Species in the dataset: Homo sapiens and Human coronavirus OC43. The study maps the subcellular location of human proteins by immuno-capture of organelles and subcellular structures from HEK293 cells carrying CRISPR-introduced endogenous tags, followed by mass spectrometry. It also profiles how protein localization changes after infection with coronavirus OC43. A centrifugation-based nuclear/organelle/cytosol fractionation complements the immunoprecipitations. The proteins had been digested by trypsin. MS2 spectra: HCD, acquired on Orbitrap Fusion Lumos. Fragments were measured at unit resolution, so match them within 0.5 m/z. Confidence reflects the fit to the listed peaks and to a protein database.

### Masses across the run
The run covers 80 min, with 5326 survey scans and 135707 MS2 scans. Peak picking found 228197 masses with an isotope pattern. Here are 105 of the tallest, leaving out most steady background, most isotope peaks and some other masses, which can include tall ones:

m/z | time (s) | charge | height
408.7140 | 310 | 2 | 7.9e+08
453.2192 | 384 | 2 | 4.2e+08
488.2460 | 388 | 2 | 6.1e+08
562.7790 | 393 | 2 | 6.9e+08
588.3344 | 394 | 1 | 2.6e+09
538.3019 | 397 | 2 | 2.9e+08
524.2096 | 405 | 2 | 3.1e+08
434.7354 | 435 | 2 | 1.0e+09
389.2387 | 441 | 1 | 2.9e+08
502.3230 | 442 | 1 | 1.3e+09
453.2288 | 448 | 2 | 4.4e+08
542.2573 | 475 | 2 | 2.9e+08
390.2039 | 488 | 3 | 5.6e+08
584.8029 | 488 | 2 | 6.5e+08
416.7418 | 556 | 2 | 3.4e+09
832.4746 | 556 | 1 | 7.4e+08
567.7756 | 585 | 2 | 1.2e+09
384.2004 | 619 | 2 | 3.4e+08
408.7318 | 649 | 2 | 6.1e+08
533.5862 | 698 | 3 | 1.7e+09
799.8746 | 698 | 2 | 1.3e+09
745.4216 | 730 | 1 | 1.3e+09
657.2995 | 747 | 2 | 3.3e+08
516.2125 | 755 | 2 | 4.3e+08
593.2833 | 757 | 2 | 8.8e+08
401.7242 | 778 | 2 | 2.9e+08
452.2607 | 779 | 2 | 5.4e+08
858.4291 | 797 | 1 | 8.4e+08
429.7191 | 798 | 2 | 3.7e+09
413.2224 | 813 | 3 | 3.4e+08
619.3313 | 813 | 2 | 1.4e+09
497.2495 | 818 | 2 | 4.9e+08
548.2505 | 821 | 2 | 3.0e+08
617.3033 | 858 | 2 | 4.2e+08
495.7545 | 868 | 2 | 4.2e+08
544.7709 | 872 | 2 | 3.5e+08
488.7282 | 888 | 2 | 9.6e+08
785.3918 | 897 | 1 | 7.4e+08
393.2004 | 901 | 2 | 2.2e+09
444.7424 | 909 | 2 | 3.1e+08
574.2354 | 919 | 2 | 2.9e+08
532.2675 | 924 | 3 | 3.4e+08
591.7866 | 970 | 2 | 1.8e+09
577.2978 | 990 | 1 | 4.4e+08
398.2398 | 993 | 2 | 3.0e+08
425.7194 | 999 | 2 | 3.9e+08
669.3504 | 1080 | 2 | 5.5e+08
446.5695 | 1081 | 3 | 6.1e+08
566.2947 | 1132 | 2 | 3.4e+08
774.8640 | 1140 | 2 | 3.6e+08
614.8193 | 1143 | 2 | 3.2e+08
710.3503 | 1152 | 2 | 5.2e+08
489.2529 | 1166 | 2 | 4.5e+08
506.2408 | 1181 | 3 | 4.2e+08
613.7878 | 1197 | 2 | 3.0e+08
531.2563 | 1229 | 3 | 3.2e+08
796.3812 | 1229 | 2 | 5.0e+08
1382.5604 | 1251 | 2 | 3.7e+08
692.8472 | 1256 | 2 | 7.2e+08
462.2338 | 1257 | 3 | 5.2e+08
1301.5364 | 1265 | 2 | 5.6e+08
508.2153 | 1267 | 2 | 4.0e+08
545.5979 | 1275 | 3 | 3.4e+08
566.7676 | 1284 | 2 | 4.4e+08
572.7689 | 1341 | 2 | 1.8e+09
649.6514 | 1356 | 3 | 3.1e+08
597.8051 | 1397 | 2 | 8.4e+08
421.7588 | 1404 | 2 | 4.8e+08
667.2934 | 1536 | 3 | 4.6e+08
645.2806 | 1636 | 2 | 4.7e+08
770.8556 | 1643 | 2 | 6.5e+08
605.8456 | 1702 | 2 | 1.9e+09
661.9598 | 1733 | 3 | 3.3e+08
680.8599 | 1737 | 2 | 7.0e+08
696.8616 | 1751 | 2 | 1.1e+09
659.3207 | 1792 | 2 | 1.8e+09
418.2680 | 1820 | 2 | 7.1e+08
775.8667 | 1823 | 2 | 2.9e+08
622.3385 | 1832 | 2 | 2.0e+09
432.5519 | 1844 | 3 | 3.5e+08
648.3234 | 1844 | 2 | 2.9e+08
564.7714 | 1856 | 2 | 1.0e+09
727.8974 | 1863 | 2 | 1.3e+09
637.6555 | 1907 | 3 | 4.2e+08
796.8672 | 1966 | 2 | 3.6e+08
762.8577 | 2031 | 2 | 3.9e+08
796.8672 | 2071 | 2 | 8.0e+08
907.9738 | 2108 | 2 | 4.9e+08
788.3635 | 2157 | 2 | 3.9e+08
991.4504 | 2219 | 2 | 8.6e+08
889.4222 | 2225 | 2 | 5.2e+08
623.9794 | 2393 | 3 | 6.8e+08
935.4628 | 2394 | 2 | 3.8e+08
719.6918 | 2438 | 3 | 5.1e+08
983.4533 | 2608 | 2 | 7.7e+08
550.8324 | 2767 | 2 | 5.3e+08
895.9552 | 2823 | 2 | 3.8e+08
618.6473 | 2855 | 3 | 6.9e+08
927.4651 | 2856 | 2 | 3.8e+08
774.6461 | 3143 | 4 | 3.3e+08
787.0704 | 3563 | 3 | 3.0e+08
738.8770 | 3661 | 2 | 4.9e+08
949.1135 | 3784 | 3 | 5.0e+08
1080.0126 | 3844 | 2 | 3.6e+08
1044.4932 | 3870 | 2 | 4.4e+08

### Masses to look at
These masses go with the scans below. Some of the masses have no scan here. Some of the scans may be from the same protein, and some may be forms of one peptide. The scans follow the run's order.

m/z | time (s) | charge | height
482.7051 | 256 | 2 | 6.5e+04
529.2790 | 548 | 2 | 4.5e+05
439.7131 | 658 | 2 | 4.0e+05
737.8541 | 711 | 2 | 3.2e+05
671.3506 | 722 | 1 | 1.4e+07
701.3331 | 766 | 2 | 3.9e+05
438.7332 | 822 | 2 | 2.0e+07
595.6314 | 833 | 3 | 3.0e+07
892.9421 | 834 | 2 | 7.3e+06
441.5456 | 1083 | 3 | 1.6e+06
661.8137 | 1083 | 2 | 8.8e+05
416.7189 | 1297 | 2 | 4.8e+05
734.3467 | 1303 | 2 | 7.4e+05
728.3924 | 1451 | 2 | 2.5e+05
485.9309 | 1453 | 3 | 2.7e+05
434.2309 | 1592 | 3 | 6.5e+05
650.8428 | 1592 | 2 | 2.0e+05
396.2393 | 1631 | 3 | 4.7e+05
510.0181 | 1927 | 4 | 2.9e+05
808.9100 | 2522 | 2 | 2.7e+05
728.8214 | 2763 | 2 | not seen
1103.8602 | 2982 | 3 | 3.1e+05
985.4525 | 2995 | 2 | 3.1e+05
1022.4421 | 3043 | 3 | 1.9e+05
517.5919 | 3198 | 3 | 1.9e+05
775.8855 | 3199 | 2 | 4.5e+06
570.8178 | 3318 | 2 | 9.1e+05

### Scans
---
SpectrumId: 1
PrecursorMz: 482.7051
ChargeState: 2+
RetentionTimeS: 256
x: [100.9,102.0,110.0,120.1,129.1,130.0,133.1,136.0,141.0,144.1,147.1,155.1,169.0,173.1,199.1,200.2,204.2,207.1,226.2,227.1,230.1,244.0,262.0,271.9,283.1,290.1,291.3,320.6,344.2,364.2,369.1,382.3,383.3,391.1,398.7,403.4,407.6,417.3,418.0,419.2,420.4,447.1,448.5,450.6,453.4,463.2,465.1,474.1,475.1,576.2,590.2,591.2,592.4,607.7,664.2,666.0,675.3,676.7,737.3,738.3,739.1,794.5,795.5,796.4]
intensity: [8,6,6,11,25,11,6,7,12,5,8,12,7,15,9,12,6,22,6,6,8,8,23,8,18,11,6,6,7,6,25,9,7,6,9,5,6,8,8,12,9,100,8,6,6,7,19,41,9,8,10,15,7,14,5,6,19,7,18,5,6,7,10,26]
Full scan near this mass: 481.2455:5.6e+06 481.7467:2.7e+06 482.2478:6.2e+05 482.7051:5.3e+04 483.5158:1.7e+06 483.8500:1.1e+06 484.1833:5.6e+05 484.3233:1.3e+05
Ion assignments: 147.1 y1 +K, 391.1 y3 +ED, 576.2 y5 +NA, 675.3 y6 +V, 290.1 b2 +C(+57.02)E, 129.1 y1-H2O, 244.0 y2-H2O, 133.1 a1, 262.0 y2 or a2, 474.1 precursor-H2O 2+
Sequences that fit:
  C(+57.02)EVNAEDK 90%
Source protein: A-kinase anchor protein 9 (AKAP9, Q99996)

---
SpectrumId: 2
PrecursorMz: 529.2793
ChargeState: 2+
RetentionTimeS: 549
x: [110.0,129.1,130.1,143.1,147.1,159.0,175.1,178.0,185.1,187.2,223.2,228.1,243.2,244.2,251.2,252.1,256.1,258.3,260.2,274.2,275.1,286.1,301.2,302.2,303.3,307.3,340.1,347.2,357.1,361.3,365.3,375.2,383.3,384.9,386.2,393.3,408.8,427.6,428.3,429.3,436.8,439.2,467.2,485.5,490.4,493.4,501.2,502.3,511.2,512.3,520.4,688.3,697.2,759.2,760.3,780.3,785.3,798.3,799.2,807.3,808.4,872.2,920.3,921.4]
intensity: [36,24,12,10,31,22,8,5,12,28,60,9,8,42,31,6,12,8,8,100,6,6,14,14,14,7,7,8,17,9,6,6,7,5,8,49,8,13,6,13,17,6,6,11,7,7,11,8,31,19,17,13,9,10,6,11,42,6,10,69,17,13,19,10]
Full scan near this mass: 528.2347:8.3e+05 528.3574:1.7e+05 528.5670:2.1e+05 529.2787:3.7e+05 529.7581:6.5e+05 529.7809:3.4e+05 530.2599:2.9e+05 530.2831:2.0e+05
Ion assignments: 147.1 y1 +K, 260.2 y2 +L, 361.3 y3 +T, 490.4 y4 +E, 807.3 y7 +SET, 920.3 y8 +I, 251.2 b2 +HI, 467.2 b4 +SE, 697.2 b6 +TE, 798.3 b7 +T, 129.1 y1-H2O, 243.2 y2-NH3, 780.3 b7-H2O, 223.2 a2, 439.2 a4, 520.4 precursor-H2O 2+, 808.4 y7 iso1, 921.4 y8 iso1
Sequences that fit:
  HISETETLK 99%
Source protein: A-kinase anchor protein 9 (AKAP9, Q99996)

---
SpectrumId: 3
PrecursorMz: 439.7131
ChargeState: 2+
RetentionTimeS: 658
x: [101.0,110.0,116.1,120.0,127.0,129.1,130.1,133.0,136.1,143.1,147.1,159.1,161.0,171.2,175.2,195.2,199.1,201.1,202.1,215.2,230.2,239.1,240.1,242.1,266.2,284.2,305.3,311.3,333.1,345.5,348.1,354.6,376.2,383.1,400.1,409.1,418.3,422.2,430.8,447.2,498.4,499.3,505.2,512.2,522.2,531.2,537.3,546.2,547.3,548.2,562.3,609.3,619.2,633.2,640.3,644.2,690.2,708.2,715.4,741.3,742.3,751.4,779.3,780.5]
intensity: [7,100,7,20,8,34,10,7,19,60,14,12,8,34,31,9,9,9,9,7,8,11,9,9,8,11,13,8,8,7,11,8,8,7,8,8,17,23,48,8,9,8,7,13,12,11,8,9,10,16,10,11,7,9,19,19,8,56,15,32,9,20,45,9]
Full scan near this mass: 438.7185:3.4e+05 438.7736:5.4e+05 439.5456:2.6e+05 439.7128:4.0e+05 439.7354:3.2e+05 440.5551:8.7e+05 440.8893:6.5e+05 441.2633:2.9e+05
Ion assignments: 147.1 y1 +K, 333.1 y2 +W, 447.2 y3 +N, 548.2 y4 +T, 708.2 y5 +C(+57.02), 354.6 y5 2+, 779.3 y6 +A, 171.2 b2 +VA, 546.2 b5 +C(+57.02)TN, 129.1 y1-H2O, 531.2 y4-NH3, 690.2 y5-H2O, 143.1 a2, 430.8 precursor-H2O 2+, 159.1 immonium W
Sequences that fit:
  VAC(+57.02)TNWK 99%
Source protein: Carbohydrate sulfotransferase 12 (CHST12, Q9NRB3) (or a close relative)

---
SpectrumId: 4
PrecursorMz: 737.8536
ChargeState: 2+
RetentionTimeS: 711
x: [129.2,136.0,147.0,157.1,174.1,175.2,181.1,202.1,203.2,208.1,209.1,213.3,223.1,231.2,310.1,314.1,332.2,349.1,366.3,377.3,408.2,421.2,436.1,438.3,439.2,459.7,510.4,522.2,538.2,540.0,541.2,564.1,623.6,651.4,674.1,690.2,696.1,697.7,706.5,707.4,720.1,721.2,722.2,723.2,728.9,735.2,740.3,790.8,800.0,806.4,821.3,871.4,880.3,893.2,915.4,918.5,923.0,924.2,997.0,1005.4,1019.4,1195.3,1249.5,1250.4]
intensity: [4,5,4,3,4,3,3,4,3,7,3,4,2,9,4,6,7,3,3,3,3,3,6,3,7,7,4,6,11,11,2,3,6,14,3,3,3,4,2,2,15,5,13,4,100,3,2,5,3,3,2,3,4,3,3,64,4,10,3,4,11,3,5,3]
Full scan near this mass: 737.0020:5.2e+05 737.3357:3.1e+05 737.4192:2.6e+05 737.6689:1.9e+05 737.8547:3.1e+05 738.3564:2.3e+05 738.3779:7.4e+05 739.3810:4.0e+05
Ion assignments: 147.0 y1 +K, 349.1 y3 +SD, 436.1 y4 +S, 564.1 y5 +Q, 651.4 y6 +S, 722.2 y7 +A, 821.3 y8 +V, 918.5 y9 +P, 459.7 y9 2+, 1019.4 y10 +T, 1249.5 y12 +TE, 208.1 b2-H2O, 310.1 b3-NH3, 438.3 b4-H2O, 439.2 b4-NH3, 540.0 b5-NH3, 735.2 b7-H2O, 806.4 b8-H2O, 1195.3 b12-H2O, 728.9 precursor-H2O 2+, 541.2 b5-NH3 iso1, 723.2 y7 iso1, 1250.4 y12 iso1
Sequences that fit:
  QPTETPVASQSSDK 99%
Source protein: Cell division cycle-associated protein 3 (CDCA3, Q99618)

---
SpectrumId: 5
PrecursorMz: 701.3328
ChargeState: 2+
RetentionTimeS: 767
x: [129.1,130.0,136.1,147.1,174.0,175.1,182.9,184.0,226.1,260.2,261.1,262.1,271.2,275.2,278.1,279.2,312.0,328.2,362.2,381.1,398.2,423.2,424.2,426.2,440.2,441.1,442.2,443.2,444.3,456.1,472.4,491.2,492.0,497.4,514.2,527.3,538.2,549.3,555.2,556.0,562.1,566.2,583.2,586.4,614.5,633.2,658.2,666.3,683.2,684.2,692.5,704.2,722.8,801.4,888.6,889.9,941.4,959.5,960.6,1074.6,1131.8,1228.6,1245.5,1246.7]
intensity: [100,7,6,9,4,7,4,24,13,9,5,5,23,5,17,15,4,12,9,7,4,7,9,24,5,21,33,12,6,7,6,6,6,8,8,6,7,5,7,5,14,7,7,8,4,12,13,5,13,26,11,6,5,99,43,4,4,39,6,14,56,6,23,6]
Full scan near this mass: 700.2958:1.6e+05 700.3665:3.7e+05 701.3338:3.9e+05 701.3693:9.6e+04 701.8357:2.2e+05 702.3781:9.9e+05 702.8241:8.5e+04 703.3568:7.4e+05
Ion assignments: 147.1 y1 +K, 275.2 y3 +GA, 362.2 y4 +S, 491.2 y5 +E, 562.1 y6 +A, 633.2 y7 +A, 801.4 y9 +PA, 888.6 y10 +S, 959.5 y11 +A, 1074.6 y12 +D, 1245.5 y14 +NG, 271.2 b2 +(+57.02)-VN, 328.2 b3 +G, 443.2 b4 +D, 514.2 b5 +A, 941.4 y11-H2O, 1228.6 y14-NH3, 426.2 b4-NH3, 583.2 b6-H2O, 129.1 a1, 692.5 precursor-H2O 2+, 960.6 y11 iso1, 1246.7 y14 iso1
Sequences that fit:
  (+57.02)-VNGDASPAAAESGAK 75%
Source protein: Myristoylated alanine-rich C-kinase substrate (MARCKS, P29966), if the peptide is right

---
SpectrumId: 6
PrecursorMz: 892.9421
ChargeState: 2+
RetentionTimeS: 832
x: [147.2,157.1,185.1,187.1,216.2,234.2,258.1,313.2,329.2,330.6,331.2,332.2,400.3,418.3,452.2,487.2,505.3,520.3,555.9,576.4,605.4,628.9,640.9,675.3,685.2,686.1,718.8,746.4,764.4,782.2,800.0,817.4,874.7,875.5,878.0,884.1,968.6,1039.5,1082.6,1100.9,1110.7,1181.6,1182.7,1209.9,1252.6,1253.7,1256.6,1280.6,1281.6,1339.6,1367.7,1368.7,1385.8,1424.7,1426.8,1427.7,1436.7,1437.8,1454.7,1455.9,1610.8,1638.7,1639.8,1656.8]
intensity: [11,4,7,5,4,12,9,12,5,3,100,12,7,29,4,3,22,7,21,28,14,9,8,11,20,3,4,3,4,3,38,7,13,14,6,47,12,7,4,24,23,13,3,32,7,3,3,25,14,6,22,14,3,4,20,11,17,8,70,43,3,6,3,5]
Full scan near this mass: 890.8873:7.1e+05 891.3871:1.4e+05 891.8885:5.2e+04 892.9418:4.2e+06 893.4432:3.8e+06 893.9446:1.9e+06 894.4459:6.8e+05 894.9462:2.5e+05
Ion assignments: 147.2 y1 +K, 234.2 y2 +S, 331.2 y3 +P, 418.3 y4 +S, 505.3 y5 +S, 576.4 y6 +A, 675.3 y7 +V, 746.4 y8 +A, 817.4 y9 +A, 1256.6 y13, 628.9 y13 2+, 1385.8 y14 +E, 800.0 y17 2+ +AAA, 187.1 b2 +GE, 258.1 b3 +A, 329.2 b4 +A, 968.6 b10, 1039.5 b11 +A, 520.3 b11 2+, 1110.7 b12 +A, 555.9 b12 2+, 605.4 b13 2+ +V, 1280.6 b14 +A, 640.9 b14 2+, 1367.7 b15 +S, 1454.7 b16 +S, 1638.7 b18 +PS, 216.2 y2-H2O, 313.2 y3-H2O, 1436.7 b16-H2O, 1181.6 a13, 1252.6 a14, 1339.6 a15, 1426.8 a16, 1610.8 a18, 884.1 precursor-H2O 2+, 1281.6 b14 iso1, 1639.8 b18 iso1
Sequences that fit:
  GEAAAERPGEAAVASSPSK 99%
Source protein: Myristoylated alanine-rich C-kinase substrate (MARCKS, P29966)

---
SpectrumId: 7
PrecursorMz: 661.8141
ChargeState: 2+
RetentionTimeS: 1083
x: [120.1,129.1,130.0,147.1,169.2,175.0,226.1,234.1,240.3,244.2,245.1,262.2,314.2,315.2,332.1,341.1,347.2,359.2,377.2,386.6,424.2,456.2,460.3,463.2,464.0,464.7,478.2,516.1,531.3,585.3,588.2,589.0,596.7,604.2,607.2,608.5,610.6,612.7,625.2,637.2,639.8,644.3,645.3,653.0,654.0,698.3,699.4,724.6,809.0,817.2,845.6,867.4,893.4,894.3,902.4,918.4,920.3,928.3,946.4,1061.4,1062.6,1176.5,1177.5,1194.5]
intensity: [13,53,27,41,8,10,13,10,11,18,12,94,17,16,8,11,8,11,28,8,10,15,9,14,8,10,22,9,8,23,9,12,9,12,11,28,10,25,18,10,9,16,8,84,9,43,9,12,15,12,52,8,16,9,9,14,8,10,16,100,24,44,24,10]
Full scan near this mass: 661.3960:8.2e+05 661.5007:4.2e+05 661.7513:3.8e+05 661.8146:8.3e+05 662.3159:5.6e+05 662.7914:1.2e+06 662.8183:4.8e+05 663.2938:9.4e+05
Ion assignments: 147.1 y1 +K, 262.2 y2 +D, 377.2 y3 +D, 478.2 y4 +T, 625.2 y5 +F, 867.4 y7 +EL, 341.1 b3 +PSR, 456.2 b4 +D, 585.3 b5 +E, 698.3 b6 +L, 845.6 b7 +F, 946.4 b8 +T, 1061.4 b9 +D, 1176.5 b10 +D, 129.1 y1-H2O, 359.2 y3-H2O, 607.2 y5-H2O, 928.3 b8-H2O, 918.4 a8, 653.0 precursor-H2O 2+, 120.1 immonium F, 699.4 b6 iso1, 1062.6 b9 iso1, 1177.5 b10 iso1
Sequences that fit:
  PSRDELFTDDK 99%
Source protein: Carnitine O-palmitoyltransferase 2, mitochondrial (CPT2, P23786)

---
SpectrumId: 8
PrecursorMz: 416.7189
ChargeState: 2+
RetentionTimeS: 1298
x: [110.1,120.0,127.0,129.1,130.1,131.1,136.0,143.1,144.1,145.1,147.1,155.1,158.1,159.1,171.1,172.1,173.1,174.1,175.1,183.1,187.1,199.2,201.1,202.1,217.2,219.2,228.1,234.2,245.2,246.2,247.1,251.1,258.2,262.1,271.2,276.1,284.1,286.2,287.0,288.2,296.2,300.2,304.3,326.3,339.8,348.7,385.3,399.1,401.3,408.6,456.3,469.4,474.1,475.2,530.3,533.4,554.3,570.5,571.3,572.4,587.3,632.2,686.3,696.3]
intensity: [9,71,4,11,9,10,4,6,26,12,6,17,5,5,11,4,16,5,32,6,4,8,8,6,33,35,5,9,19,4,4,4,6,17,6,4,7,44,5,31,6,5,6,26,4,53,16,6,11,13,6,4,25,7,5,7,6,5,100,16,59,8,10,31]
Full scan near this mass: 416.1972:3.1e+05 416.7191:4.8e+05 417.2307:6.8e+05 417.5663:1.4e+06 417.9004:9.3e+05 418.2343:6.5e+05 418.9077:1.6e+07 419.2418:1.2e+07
Ion assignments: 175.1 y1 +R, 262.1 y2 +S, 199.2 b2 +TP, 571.3 b5 +WVS, 158.1 y1-NH3, 245.2 y2-NH3, 171.1 a2, 159.1 immonium W, 572.4 b5 iso1
Sequences that fit:
  TPWVSSR 80%
Source protein: Hereditary hemochromatosis protein (HFE, Q30201), if the peptide is right

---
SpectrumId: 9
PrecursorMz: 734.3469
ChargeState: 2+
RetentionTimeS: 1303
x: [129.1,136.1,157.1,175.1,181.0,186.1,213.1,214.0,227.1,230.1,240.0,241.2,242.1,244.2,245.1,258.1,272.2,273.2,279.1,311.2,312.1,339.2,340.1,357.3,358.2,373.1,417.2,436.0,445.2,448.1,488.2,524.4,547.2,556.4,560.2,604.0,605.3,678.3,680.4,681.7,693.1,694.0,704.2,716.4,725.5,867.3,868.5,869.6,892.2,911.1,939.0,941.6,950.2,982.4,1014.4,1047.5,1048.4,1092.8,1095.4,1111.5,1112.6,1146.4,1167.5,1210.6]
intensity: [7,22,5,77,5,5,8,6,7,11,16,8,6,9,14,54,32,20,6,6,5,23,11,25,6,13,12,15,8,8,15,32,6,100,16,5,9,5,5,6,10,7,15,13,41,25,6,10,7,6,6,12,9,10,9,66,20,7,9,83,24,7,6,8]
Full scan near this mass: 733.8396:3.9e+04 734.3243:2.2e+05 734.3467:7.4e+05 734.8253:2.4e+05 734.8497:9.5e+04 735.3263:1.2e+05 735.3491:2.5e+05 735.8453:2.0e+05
Ion assignments: 680.4 y6, 244.2 b2 +EN, 129.1 y1-H2O, 258.1 y2-H2O, 605.3 y5-H2O, 604.0 y11-H2O 2+, 227.1 b2-NH3, 373.1 b3 or y3, 982.4 y9 or b9, 1095.4 b10 or y10, 725.5 precursor-H2O 2+
Sequences that fit:
  ENELAC(+57.02)AGHLPEK 65%
Source protein: KATNB1-like protein 1 (KATNBL1, Q9H079), if the peptide is right

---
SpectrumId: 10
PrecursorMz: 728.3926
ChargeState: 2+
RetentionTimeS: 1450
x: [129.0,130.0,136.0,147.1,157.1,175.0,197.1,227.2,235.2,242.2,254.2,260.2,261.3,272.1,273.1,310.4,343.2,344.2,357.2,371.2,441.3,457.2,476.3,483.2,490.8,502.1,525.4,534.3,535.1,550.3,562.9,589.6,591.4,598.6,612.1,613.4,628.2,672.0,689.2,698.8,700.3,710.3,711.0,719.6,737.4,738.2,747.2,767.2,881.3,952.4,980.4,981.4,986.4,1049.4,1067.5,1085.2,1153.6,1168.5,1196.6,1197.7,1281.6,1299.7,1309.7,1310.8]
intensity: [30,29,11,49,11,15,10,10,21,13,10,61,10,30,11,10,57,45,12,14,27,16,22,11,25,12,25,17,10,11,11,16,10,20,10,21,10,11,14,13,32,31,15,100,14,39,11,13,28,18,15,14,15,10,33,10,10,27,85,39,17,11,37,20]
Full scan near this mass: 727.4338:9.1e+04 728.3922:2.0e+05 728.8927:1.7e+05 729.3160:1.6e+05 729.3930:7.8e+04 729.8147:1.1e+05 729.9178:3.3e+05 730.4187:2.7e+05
Ion assignments: 147.1 y1 +K, 260.2 y2 +L, 476.3 y4 +SE, 689.2 y6 +NV, 1299.7 y12, 254.2 b2 +RP, 441.3 b8 2+, 980.4 b9 +V, 490.8 b9 2+, 1067.5 b10 +S, 1196.6 b11 +E, 1309.7 b12 +L, 242.2 y2-H2O, 371.2 y3-H2O, 534.3 b5-NH3, 129.0 a1, 719.6 precursor-H2O 2+, 1197.7 b11 iso1, 1310.8 b12 iso1
Sequences that fit:
  RPSPLSENVSELK 99%
Source protein: Cell division cycle-associated protein 3 (CDCA3, Q99618)

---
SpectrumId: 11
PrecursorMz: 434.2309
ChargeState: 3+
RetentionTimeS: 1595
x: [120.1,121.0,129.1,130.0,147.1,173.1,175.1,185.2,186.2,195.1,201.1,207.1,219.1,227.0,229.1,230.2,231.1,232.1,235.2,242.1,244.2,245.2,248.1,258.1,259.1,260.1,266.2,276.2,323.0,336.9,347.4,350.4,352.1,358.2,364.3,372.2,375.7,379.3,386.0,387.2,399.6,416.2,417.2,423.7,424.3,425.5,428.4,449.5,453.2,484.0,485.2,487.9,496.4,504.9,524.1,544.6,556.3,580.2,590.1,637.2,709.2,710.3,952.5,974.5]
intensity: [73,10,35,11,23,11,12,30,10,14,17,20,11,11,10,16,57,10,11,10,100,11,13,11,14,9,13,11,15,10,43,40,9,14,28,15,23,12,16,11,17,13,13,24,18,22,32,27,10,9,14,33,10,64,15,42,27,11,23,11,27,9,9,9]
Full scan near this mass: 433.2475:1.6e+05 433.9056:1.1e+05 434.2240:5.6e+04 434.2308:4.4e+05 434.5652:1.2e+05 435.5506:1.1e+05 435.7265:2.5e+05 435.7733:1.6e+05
Ion assignments: 147.1 y1 +Q, 244.2 y2 +P, 372.2 y3 +K, 485.2 y4 +L, 556.3 y5 +A, 347.4 y6 2+ +H, 375.7 y7 2+ +G, 449.5 y8 2+ +F, 276.2 b2 +QF, 129.1 y1-H2O, 259.1 b2-NH3, 248.1 a2, 428.4 precursor-H2O 3+, 120.1 immonium F
Sequences that fit:
  QFQFGHALKPQ 99%
Source protein: Alkyldihydroxyacetonephosphate synthase, peroxisomal (AGPS, O00116)

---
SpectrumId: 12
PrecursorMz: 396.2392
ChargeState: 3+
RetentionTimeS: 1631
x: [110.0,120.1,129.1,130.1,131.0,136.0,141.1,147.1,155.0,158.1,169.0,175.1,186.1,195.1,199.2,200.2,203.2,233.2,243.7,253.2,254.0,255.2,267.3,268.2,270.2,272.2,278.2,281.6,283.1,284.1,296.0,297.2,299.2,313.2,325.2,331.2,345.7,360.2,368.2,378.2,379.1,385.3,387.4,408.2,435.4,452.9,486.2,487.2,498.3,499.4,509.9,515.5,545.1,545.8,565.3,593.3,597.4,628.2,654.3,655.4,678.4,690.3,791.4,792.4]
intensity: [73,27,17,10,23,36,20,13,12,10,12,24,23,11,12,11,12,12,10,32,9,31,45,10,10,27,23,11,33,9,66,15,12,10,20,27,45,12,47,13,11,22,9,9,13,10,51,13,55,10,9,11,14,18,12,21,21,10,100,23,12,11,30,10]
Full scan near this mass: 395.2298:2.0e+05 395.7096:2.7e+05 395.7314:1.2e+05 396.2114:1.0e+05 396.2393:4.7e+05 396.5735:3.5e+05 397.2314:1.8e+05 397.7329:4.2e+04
Ion assignments: 175.1 y1 +R, 272.2 y2 +P, 385.3 y3 +L, 498.3 y4 +I, 597.4 y5 +V, 299.2 y5 2+, 654.3 y6 +G, 791.4 y7 +H, 452.9 y8 2+ +L, 509.9 y9 2+ +N, 545.8 y10 2+ +A, 169.0 b2 +PA, 283.1 b3 +N, 267.3 b5 2+ +LH, 296.0 b6 2+ +G, 345.7 b7 2+ +V, 158.1 y1-NH3, 378.2 b4-H2O, 141.1 a2, 255.2 a3, 368.2 y3-NH3 or a4, 110.0 immonium H, 499.4 y4 iso1, 655.4 y6 iso1, 792.4 y7 iso1
Sequences that fit:
  PANLHGVILPR 99%
Source protein: Myotubularin-related protein 10 (MTMR10, Q9NXD2)

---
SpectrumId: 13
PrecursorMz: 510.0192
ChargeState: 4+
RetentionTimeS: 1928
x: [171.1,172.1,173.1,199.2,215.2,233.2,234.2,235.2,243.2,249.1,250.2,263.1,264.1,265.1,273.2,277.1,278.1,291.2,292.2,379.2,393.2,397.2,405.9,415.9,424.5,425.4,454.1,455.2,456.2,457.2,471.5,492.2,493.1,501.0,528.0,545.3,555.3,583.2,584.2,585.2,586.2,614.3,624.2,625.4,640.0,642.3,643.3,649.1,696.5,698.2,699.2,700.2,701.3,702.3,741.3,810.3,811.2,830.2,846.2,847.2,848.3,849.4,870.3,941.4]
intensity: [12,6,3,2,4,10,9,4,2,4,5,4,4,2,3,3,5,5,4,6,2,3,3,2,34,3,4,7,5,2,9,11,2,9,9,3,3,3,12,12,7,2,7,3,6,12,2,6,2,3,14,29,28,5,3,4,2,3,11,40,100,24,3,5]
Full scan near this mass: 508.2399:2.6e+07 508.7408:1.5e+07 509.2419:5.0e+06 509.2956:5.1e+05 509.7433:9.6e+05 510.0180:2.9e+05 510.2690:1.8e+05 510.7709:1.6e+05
Ion assignments: 585.2 y5, 700.2 y6 +D, 870.3 y8 +GI, 584.2 b10 2+, 492.2 y9 2+ or b8 2+, 528.0 y10 2+ or b9 2+
Sequences that fit:
  LAYELYTEALGIDPNNIK 70%
Source protein: DnaJ homolog subfamily C member 7 (DNAJC7, Q99615), if the peptide is right

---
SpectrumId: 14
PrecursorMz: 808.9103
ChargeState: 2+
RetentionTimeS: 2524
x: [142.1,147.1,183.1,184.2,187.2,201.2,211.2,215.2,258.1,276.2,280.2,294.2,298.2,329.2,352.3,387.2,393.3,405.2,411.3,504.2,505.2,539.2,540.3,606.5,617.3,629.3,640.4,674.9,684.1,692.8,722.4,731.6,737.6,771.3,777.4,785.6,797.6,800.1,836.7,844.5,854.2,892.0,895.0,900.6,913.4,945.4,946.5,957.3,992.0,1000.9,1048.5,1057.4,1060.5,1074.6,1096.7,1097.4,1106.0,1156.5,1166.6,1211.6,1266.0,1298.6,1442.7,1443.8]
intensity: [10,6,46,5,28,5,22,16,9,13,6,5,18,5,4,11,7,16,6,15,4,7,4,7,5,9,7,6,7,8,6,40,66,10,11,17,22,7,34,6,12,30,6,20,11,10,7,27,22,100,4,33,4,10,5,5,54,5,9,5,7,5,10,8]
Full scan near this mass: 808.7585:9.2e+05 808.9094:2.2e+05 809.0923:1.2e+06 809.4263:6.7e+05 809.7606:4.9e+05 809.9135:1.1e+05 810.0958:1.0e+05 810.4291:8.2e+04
Ion assignments: 629.3 y5, 785.6 y7 +GV, 393.3 y7 2+, 913.4 y8 +Q, 1060.5 y9 +F, 1442.7 b14, 539.2 b6-H2O, 1211.6 b12-H2O, 800.1 precursor-H2O 2+, 1443.8 b14 iso1
Sequences that fit:
  GGVNDNFQGVLQNVR 60%
Source protein: Thrombospondin-1 (THBS1, P07996), if the peptide is right

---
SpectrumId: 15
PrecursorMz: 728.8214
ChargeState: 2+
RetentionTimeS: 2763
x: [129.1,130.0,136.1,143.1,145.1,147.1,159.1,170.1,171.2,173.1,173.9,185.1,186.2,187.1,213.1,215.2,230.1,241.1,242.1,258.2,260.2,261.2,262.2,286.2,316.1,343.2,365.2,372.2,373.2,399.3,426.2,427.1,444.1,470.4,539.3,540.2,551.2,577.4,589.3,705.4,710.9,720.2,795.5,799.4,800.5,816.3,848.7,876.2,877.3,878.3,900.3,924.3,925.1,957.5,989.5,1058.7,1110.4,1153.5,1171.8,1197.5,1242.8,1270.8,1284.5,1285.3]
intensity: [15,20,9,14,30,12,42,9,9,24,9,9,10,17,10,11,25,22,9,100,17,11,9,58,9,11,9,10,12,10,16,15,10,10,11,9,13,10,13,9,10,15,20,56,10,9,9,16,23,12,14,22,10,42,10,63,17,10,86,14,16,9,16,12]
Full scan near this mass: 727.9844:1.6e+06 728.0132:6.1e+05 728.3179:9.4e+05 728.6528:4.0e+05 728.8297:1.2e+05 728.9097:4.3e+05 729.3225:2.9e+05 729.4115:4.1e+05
Ion assignments: 147.1 y1 +K, 365.2 y3 +FA, 551.2 y4 +W, 795.5 y6 +ED, 924.3 y7 +E, 1110.4 y8 +W, 1197.5 y9 +S, 1284.5 y10 +S, 173.1 b2 +TA, 260.2 b3 +S, 129.1 y1-H2O, 130.0 y1-NH3, 145.1 a2, 159.1 immonium W, 925.1 y7 iso1
Sequences that fit:
  TASSWEEDWFAK 99%
Source protein: Carbohydrate sulfotransferase 12 (CHST12, Q9NRB3)

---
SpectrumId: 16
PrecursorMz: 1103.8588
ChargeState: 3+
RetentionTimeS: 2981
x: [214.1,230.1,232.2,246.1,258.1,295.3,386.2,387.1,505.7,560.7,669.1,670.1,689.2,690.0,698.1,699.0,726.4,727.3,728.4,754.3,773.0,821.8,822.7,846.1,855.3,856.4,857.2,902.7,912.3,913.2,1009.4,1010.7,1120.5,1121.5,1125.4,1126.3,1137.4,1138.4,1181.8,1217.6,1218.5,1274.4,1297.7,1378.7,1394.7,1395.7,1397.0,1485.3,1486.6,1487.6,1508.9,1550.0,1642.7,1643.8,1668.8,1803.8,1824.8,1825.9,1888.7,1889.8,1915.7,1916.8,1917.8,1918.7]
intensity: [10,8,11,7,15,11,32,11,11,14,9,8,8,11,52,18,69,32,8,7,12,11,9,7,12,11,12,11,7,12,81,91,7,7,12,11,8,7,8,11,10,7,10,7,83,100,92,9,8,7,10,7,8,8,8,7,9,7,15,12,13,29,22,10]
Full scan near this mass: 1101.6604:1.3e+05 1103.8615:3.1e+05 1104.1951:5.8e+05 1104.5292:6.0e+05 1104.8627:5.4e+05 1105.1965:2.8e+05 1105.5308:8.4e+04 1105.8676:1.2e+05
Ion assignments: 232.2 y2 +GR, 726.4 y7, 855.3 y8 +E, 1009.4 y10 +PG, 1137.4 y11 +Q, 1297.7 y12 +C(+57.02), 1394.7 y13 +P, 698.1 y13 2+, 754.3 y14 2+ +I, 1125.4 y21 2+, 1181.8 y22 2+ +I, 1217.6 b10, 1274.4 b11 +G, 1486.6 b13 +PD, 1642.7 b15 +GV, 821.8 b15 2+, 1915.7 b17 +C(+57.02)I, 1120.5 y11-NH3, 689.2 b6-NH3, 214.1 b2 or y2-H2O, 727.3 y7 iso1, 1138.4 y11 iso1, 1487.6 b13 iso1, 1643.8 b15 iso1
Sequences that fit:
  VNEDTM(+15.99)ELIRGPDGVC(+57.02)IPC(+57.02)QPGEPGQLVGR 99%
Source protein: Long-chain fatty acid transport protein 4 (SLC27A4, Q6P1M0)

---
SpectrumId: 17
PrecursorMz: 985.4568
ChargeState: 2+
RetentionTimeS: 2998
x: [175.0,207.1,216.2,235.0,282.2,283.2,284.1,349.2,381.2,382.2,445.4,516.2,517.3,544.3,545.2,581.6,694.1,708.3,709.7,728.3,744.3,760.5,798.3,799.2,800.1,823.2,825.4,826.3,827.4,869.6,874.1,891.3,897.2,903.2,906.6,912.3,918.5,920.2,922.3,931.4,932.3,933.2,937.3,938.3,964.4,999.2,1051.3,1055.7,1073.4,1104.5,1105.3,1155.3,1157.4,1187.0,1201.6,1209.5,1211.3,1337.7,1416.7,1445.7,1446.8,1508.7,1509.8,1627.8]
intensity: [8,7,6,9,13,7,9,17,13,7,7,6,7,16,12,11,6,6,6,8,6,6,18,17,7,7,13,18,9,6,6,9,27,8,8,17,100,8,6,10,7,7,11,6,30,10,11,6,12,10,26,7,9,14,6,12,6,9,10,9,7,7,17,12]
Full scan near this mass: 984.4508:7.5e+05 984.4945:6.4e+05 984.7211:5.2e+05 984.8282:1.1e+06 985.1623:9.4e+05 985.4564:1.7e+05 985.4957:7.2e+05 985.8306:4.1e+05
Ion assignments: 175.0 y1 +R, 823.2 y6, 937.3 y7 +N, 235.0 b2 +AY, 349.2 b3 +N, 1104.5 y9-NH3, 445.4 b4-NH3, 744.3 b7-H2O, 903.2 b9-NH3, 207.1 a2, 938.3 y7 iso1
Sequences that fit:
  AYNIGDQSAINELM(+15.99)QMR 45%
  AYNIGDQSAINELMQM(+15.99)R 45%
Source protein: Signal recognition particle subunit SRP68 (SRP68, Q9UHB9)

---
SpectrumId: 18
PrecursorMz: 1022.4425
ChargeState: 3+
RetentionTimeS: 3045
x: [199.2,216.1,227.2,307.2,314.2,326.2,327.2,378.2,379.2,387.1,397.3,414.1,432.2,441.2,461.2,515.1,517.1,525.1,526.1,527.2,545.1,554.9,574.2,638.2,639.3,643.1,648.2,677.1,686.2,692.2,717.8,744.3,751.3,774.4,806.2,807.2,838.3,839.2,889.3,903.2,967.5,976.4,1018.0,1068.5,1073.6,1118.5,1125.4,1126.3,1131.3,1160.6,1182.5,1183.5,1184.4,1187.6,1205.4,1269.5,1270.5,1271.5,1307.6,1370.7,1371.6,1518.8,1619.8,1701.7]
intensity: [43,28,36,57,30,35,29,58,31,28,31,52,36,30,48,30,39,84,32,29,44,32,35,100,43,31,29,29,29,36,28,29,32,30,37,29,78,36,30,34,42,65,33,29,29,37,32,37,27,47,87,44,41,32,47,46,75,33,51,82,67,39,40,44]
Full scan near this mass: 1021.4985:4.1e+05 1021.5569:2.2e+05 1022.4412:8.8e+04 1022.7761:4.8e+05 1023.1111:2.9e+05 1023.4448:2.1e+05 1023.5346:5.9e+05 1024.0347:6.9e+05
Ion assignments: 307.2 y2 +C(+57.02)K, 378.2 y3 +A, 525.1 y4 +M(+15.99), 638.2 y5 +L, 751.3 y6 +I, 838.3 y7 +S, 967.5 y8 +E, 1068.5 y9 +T, 1125.4 y10 +G, 1182.5 y11 +G, 1269.5 y12 +S, 1370.7 y13 +T, 686.2 y13 2+, 1073.6 y20 2+, 1187.6 y23 2+ +NGG, 432.2 b4, 545.1 b5 +L, 692.2 b6 +F, 806.2 b7 +N, 526.1 y4 iso1, 639.3 y5 iso1, 839.2 y7 iso1, 1183.5 y11 iso1, 1371.6 y13 iso1
Sequences that fit:
  IAC(+57.02)SLFNGGPDSC(+57.02)GC(+57.02)VTSGGTESILM(+15.99)AC(+57.02)K 99%
Source protein: Sphingosine-1-phosphate lyase 1 (SGPL1, O95470)

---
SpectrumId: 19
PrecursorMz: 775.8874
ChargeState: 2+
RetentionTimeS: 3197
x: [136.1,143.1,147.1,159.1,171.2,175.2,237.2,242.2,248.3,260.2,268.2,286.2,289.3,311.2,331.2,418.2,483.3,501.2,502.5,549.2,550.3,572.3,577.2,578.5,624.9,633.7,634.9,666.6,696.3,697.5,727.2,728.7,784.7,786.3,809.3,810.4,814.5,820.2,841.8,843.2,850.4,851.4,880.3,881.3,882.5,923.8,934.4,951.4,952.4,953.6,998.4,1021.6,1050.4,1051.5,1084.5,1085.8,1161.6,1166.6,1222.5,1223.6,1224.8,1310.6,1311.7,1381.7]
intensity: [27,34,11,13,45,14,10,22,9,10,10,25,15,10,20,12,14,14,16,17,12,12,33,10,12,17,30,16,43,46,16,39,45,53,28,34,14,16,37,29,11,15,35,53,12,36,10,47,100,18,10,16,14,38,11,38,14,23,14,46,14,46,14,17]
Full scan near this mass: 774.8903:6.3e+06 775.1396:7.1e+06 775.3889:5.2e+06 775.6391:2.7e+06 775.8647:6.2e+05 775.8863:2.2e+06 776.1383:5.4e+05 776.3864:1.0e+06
Ion assignments: 175.2 y1 +R, 418.2 y3 +EN, 549.2 y4 +M, 696.3 y5 +F, 809.3 y6 +I, 880.3 y7 +A, 951.4 y8 +A, 1050.4 y9 +V, 1222.5 y11 +GD, 171.2 b2 +GL, 242.2 b3 +A, 501.2 b6 +SGD, 934.4 y8-NH3, 311.2 b4-H2O, 483.3 b6-H2O, 143.1 a2, 572.3 a7
Sequences that fit:
  GLASGDVAAIFMENR 99%
Source protein: Long-chain fatty acid transport protein 4 (SLC27A4, Q6P1M0)

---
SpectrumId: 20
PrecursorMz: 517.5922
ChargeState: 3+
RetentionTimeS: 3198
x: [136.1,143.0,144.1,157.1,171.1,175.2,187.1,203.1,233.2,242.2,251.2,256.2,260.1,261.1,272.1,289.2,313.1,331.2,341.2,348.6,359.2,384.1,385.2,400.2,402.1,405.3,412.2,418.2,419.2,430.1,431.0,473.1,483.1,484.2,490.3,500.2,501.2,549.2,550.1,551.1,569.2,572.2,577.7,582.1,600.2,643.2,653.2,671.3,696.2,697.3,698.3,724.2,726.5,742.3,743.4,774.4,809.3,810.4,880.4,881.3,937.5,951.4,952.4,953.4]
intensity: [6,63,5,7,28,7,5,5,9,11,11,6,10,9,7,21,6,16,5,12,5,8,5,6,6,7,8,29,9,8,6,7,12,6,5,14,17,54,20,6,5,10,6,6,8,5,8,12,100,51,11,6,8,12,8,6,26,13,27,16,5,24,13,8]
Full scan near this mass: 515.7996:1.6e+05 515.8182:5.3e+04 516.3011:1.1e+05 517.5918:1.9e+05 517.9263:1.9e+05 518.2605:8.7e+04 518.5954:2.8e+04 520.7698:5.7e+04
Same neutral mass as scan 19, at another charge and at about the same time. The peaks in common include scan 19's b6, y1, y3, y4, y5, y6, y7 and y8.
Ion assignments: 175.2 y1 +R, 289.2 y2 +N, 418.2 y3 +E, 549.2 y4 +M, 696.2 y5 +F, 348.6 y5 2+, 809.3 y6 +I, 405.3 y6 2+, 880.4 y7 +A, 951.4 y8 +A, 171.1 b2 +GL, 242.2 b3 +A, 501.2 b6 +SGD, 251.2 b6 2+, 600.2 b7 +V, 671.3 b8 +A, 742.3 b9 +A, 157.1 y1-H2O, 272.1 y2-NH3, 400.2 y3-H2O, 483.1 b6-H2O, 143.0 a2, 419.2 y3 iso1, 550.1 y4 iso1, 697.3 y5 iso1, 810.4 y6 iso1, 881.3 y7 iso1, 952.4 y8 iso1
Sequences that fit:
  GLASGDVAAIFMENR 99%
Source protein: Long-chain fatty acid transport protein 4 (SLC27A4, Q6P1M0)

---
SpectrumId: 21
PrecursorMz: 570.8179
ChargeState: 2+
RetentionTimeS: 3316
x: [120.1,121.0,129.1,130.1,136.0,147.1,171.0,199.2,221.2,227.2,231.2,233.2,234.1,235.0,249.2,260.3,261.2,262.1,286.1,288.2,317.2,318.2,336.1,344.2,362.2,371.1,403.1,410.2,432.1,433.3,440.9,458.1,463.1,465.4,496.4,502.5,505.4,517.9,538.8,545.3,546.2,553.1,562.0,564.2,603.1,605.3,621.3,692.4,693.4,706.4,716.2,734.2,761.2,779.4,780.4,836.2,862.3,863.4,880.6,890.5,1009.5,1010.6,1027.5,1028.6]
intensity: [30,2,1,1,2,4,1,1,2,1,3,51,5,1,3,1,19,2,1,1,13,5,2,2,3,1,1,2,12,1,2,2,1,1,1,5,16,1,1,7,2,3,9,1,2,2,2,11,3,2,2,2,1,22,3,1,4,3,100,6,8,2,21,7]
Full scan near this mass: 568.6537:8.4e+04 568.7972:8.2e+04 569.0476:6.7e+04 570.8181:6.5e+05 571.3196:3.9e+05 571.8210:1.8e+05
Ion assignments: 147.1 y1 +K, 317.2 y3 +GL, 545.3 y5 +LD, 692.4 y6 +F, 779.4 y7 +S, 880.6 y8 +T, 1027.5 y9 +F, 261.2 b2 +IF, 362.2 b3 +T, 1009.5 y9-H2O, 505.4 y9-H2O 2+, 233.2 a2, 562.0 precursor-H2O 2+, 120.1 immonium F, 546.2 y5 iso1, 693.4 y6 iso1, 780.4 y7 iso1, 1010.6 y9-H2O iso1, 1028.6 y9 iso1
Sequences that fit:
  IFTSFLDGLK 99%
Source protein: Alkyldihydroxyacetonephosphate synthase, peroxisomal (AGPS, O00116)

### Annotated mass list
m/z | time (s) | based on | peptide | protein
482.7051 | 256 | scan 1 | C(+57.02)EVNAEDK | AKAP9
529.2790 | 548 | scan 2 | HISETETLK | AKAP9
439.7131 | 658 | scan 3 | VAC(+57.02)TNWK | CHST12 (or a close relative)
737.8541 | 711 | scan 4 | QPTETPVASQSSDK | CDCA3
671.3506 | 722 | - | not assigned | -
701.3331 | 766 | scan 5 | (+57.02)-VNGDASPAAAESGAK (uncertain) | MARCKS, if the peptide is right
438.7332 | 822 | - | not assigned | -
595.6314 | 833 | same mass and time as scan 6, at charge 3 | GEAAAERPGEAAVASSPSK | MARCKS
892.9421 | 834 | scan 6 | GEAAAERPGEAAVASSPSK | MARCKS
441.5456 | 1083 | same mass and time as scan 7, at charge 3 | PSRDELFTDDK | CPT2
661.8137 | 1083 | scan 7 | PSRDELFTDDK | CPT2
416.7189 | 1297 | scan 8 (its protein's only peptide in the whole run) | TPWVSSR (uncertain) | HFE, if the peptide is right (rests on one peptide)
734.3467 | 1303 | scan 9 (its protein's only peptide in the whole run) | ENELAC(+57.02)AGHLPEK (uncertain) | KATNBL1, if the peptide is right (rests on one peptide)
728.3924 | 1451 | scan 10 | RPSPLSENVSELK | CDCA3
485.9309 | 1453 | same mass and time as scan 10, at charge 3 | RPSPLSENVSELK | CDCA3
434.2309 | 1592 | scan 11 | QFQFGHALKPQ | AGPS
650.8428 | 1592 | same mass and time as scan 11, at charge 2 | QFQFGHALKPQ | AGPS
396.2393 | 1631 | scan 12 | PANLHGVILPR | MTMR10
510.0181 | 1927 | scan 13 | LAYELYTEALGIDPNNIK (uncertain) | DNAJC7, if the peptide is right
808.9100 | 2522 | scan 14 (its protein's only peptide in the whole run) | GGVNDNFQGVLQNVR (uncertain) | THBS1, if the peptide is right (rests on one peptide)
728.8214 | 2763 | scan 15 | TASSWEEDWFAK | CHST12
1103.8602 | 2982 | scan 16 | VNEDTM(+15.99)ELIRGPDGVC(+57.02)IPC(+57.02)QPGEPGQLVGR | SLC27A4
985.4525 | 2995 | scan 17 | AYNIGDQSAINELM(+15.99)QMR (site uncertain) | SRP68
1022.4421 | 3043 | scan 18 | IAC(+57.02)SLFNGGPDSC(+57.02)GC(+57.02)VTSGGTESILM(+15.99)AC(+57.02)K | SGPL1
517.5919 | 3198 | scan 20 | GLASGDVAAIFMENR | SLC27A4
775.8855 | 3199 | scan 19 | GLASGDVAAIFMENR | SLC27A4
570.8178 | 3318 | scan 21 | IFTSFLDGLK | AGPS

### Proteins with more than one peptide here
- Scans 1 and 2: 2 peptides of A-kinase anchor protein 9 (AKAP9, Q99996). These scans cover residues 1220-1227 and 2846-2854 of its 3907 residues.
- Scans 3 and 15: 2 peptides of Carbohydrate sulfotransferase 12 (CHST12, Q9NRB3). These scans cover residues 173-179 and 372-383 of its 414 residues. 1 of the peptides could also come from a close relative.
- Scans 4 and 10: 2 peptides of Cell division cycle-associated protein 3 (CDCA3, Q99618). These scans cover residues 157-170 and 220-232 of its 268 residues.
- Scans 11 and 21: 2 peptides of Alkyldihydroxyacetonephosphate synthase, peroxisomal (AGPS, O00116). These scans cover residues 425-435 and 439-448 of its 658 residues.
- Scans 16, 19 and 20: 2 peptides of Long-chain fatty acid transport protein 4 (SLC27A4, Q6P1M0). These scans cover residues 122-136 and 421-450 of its 643 residues.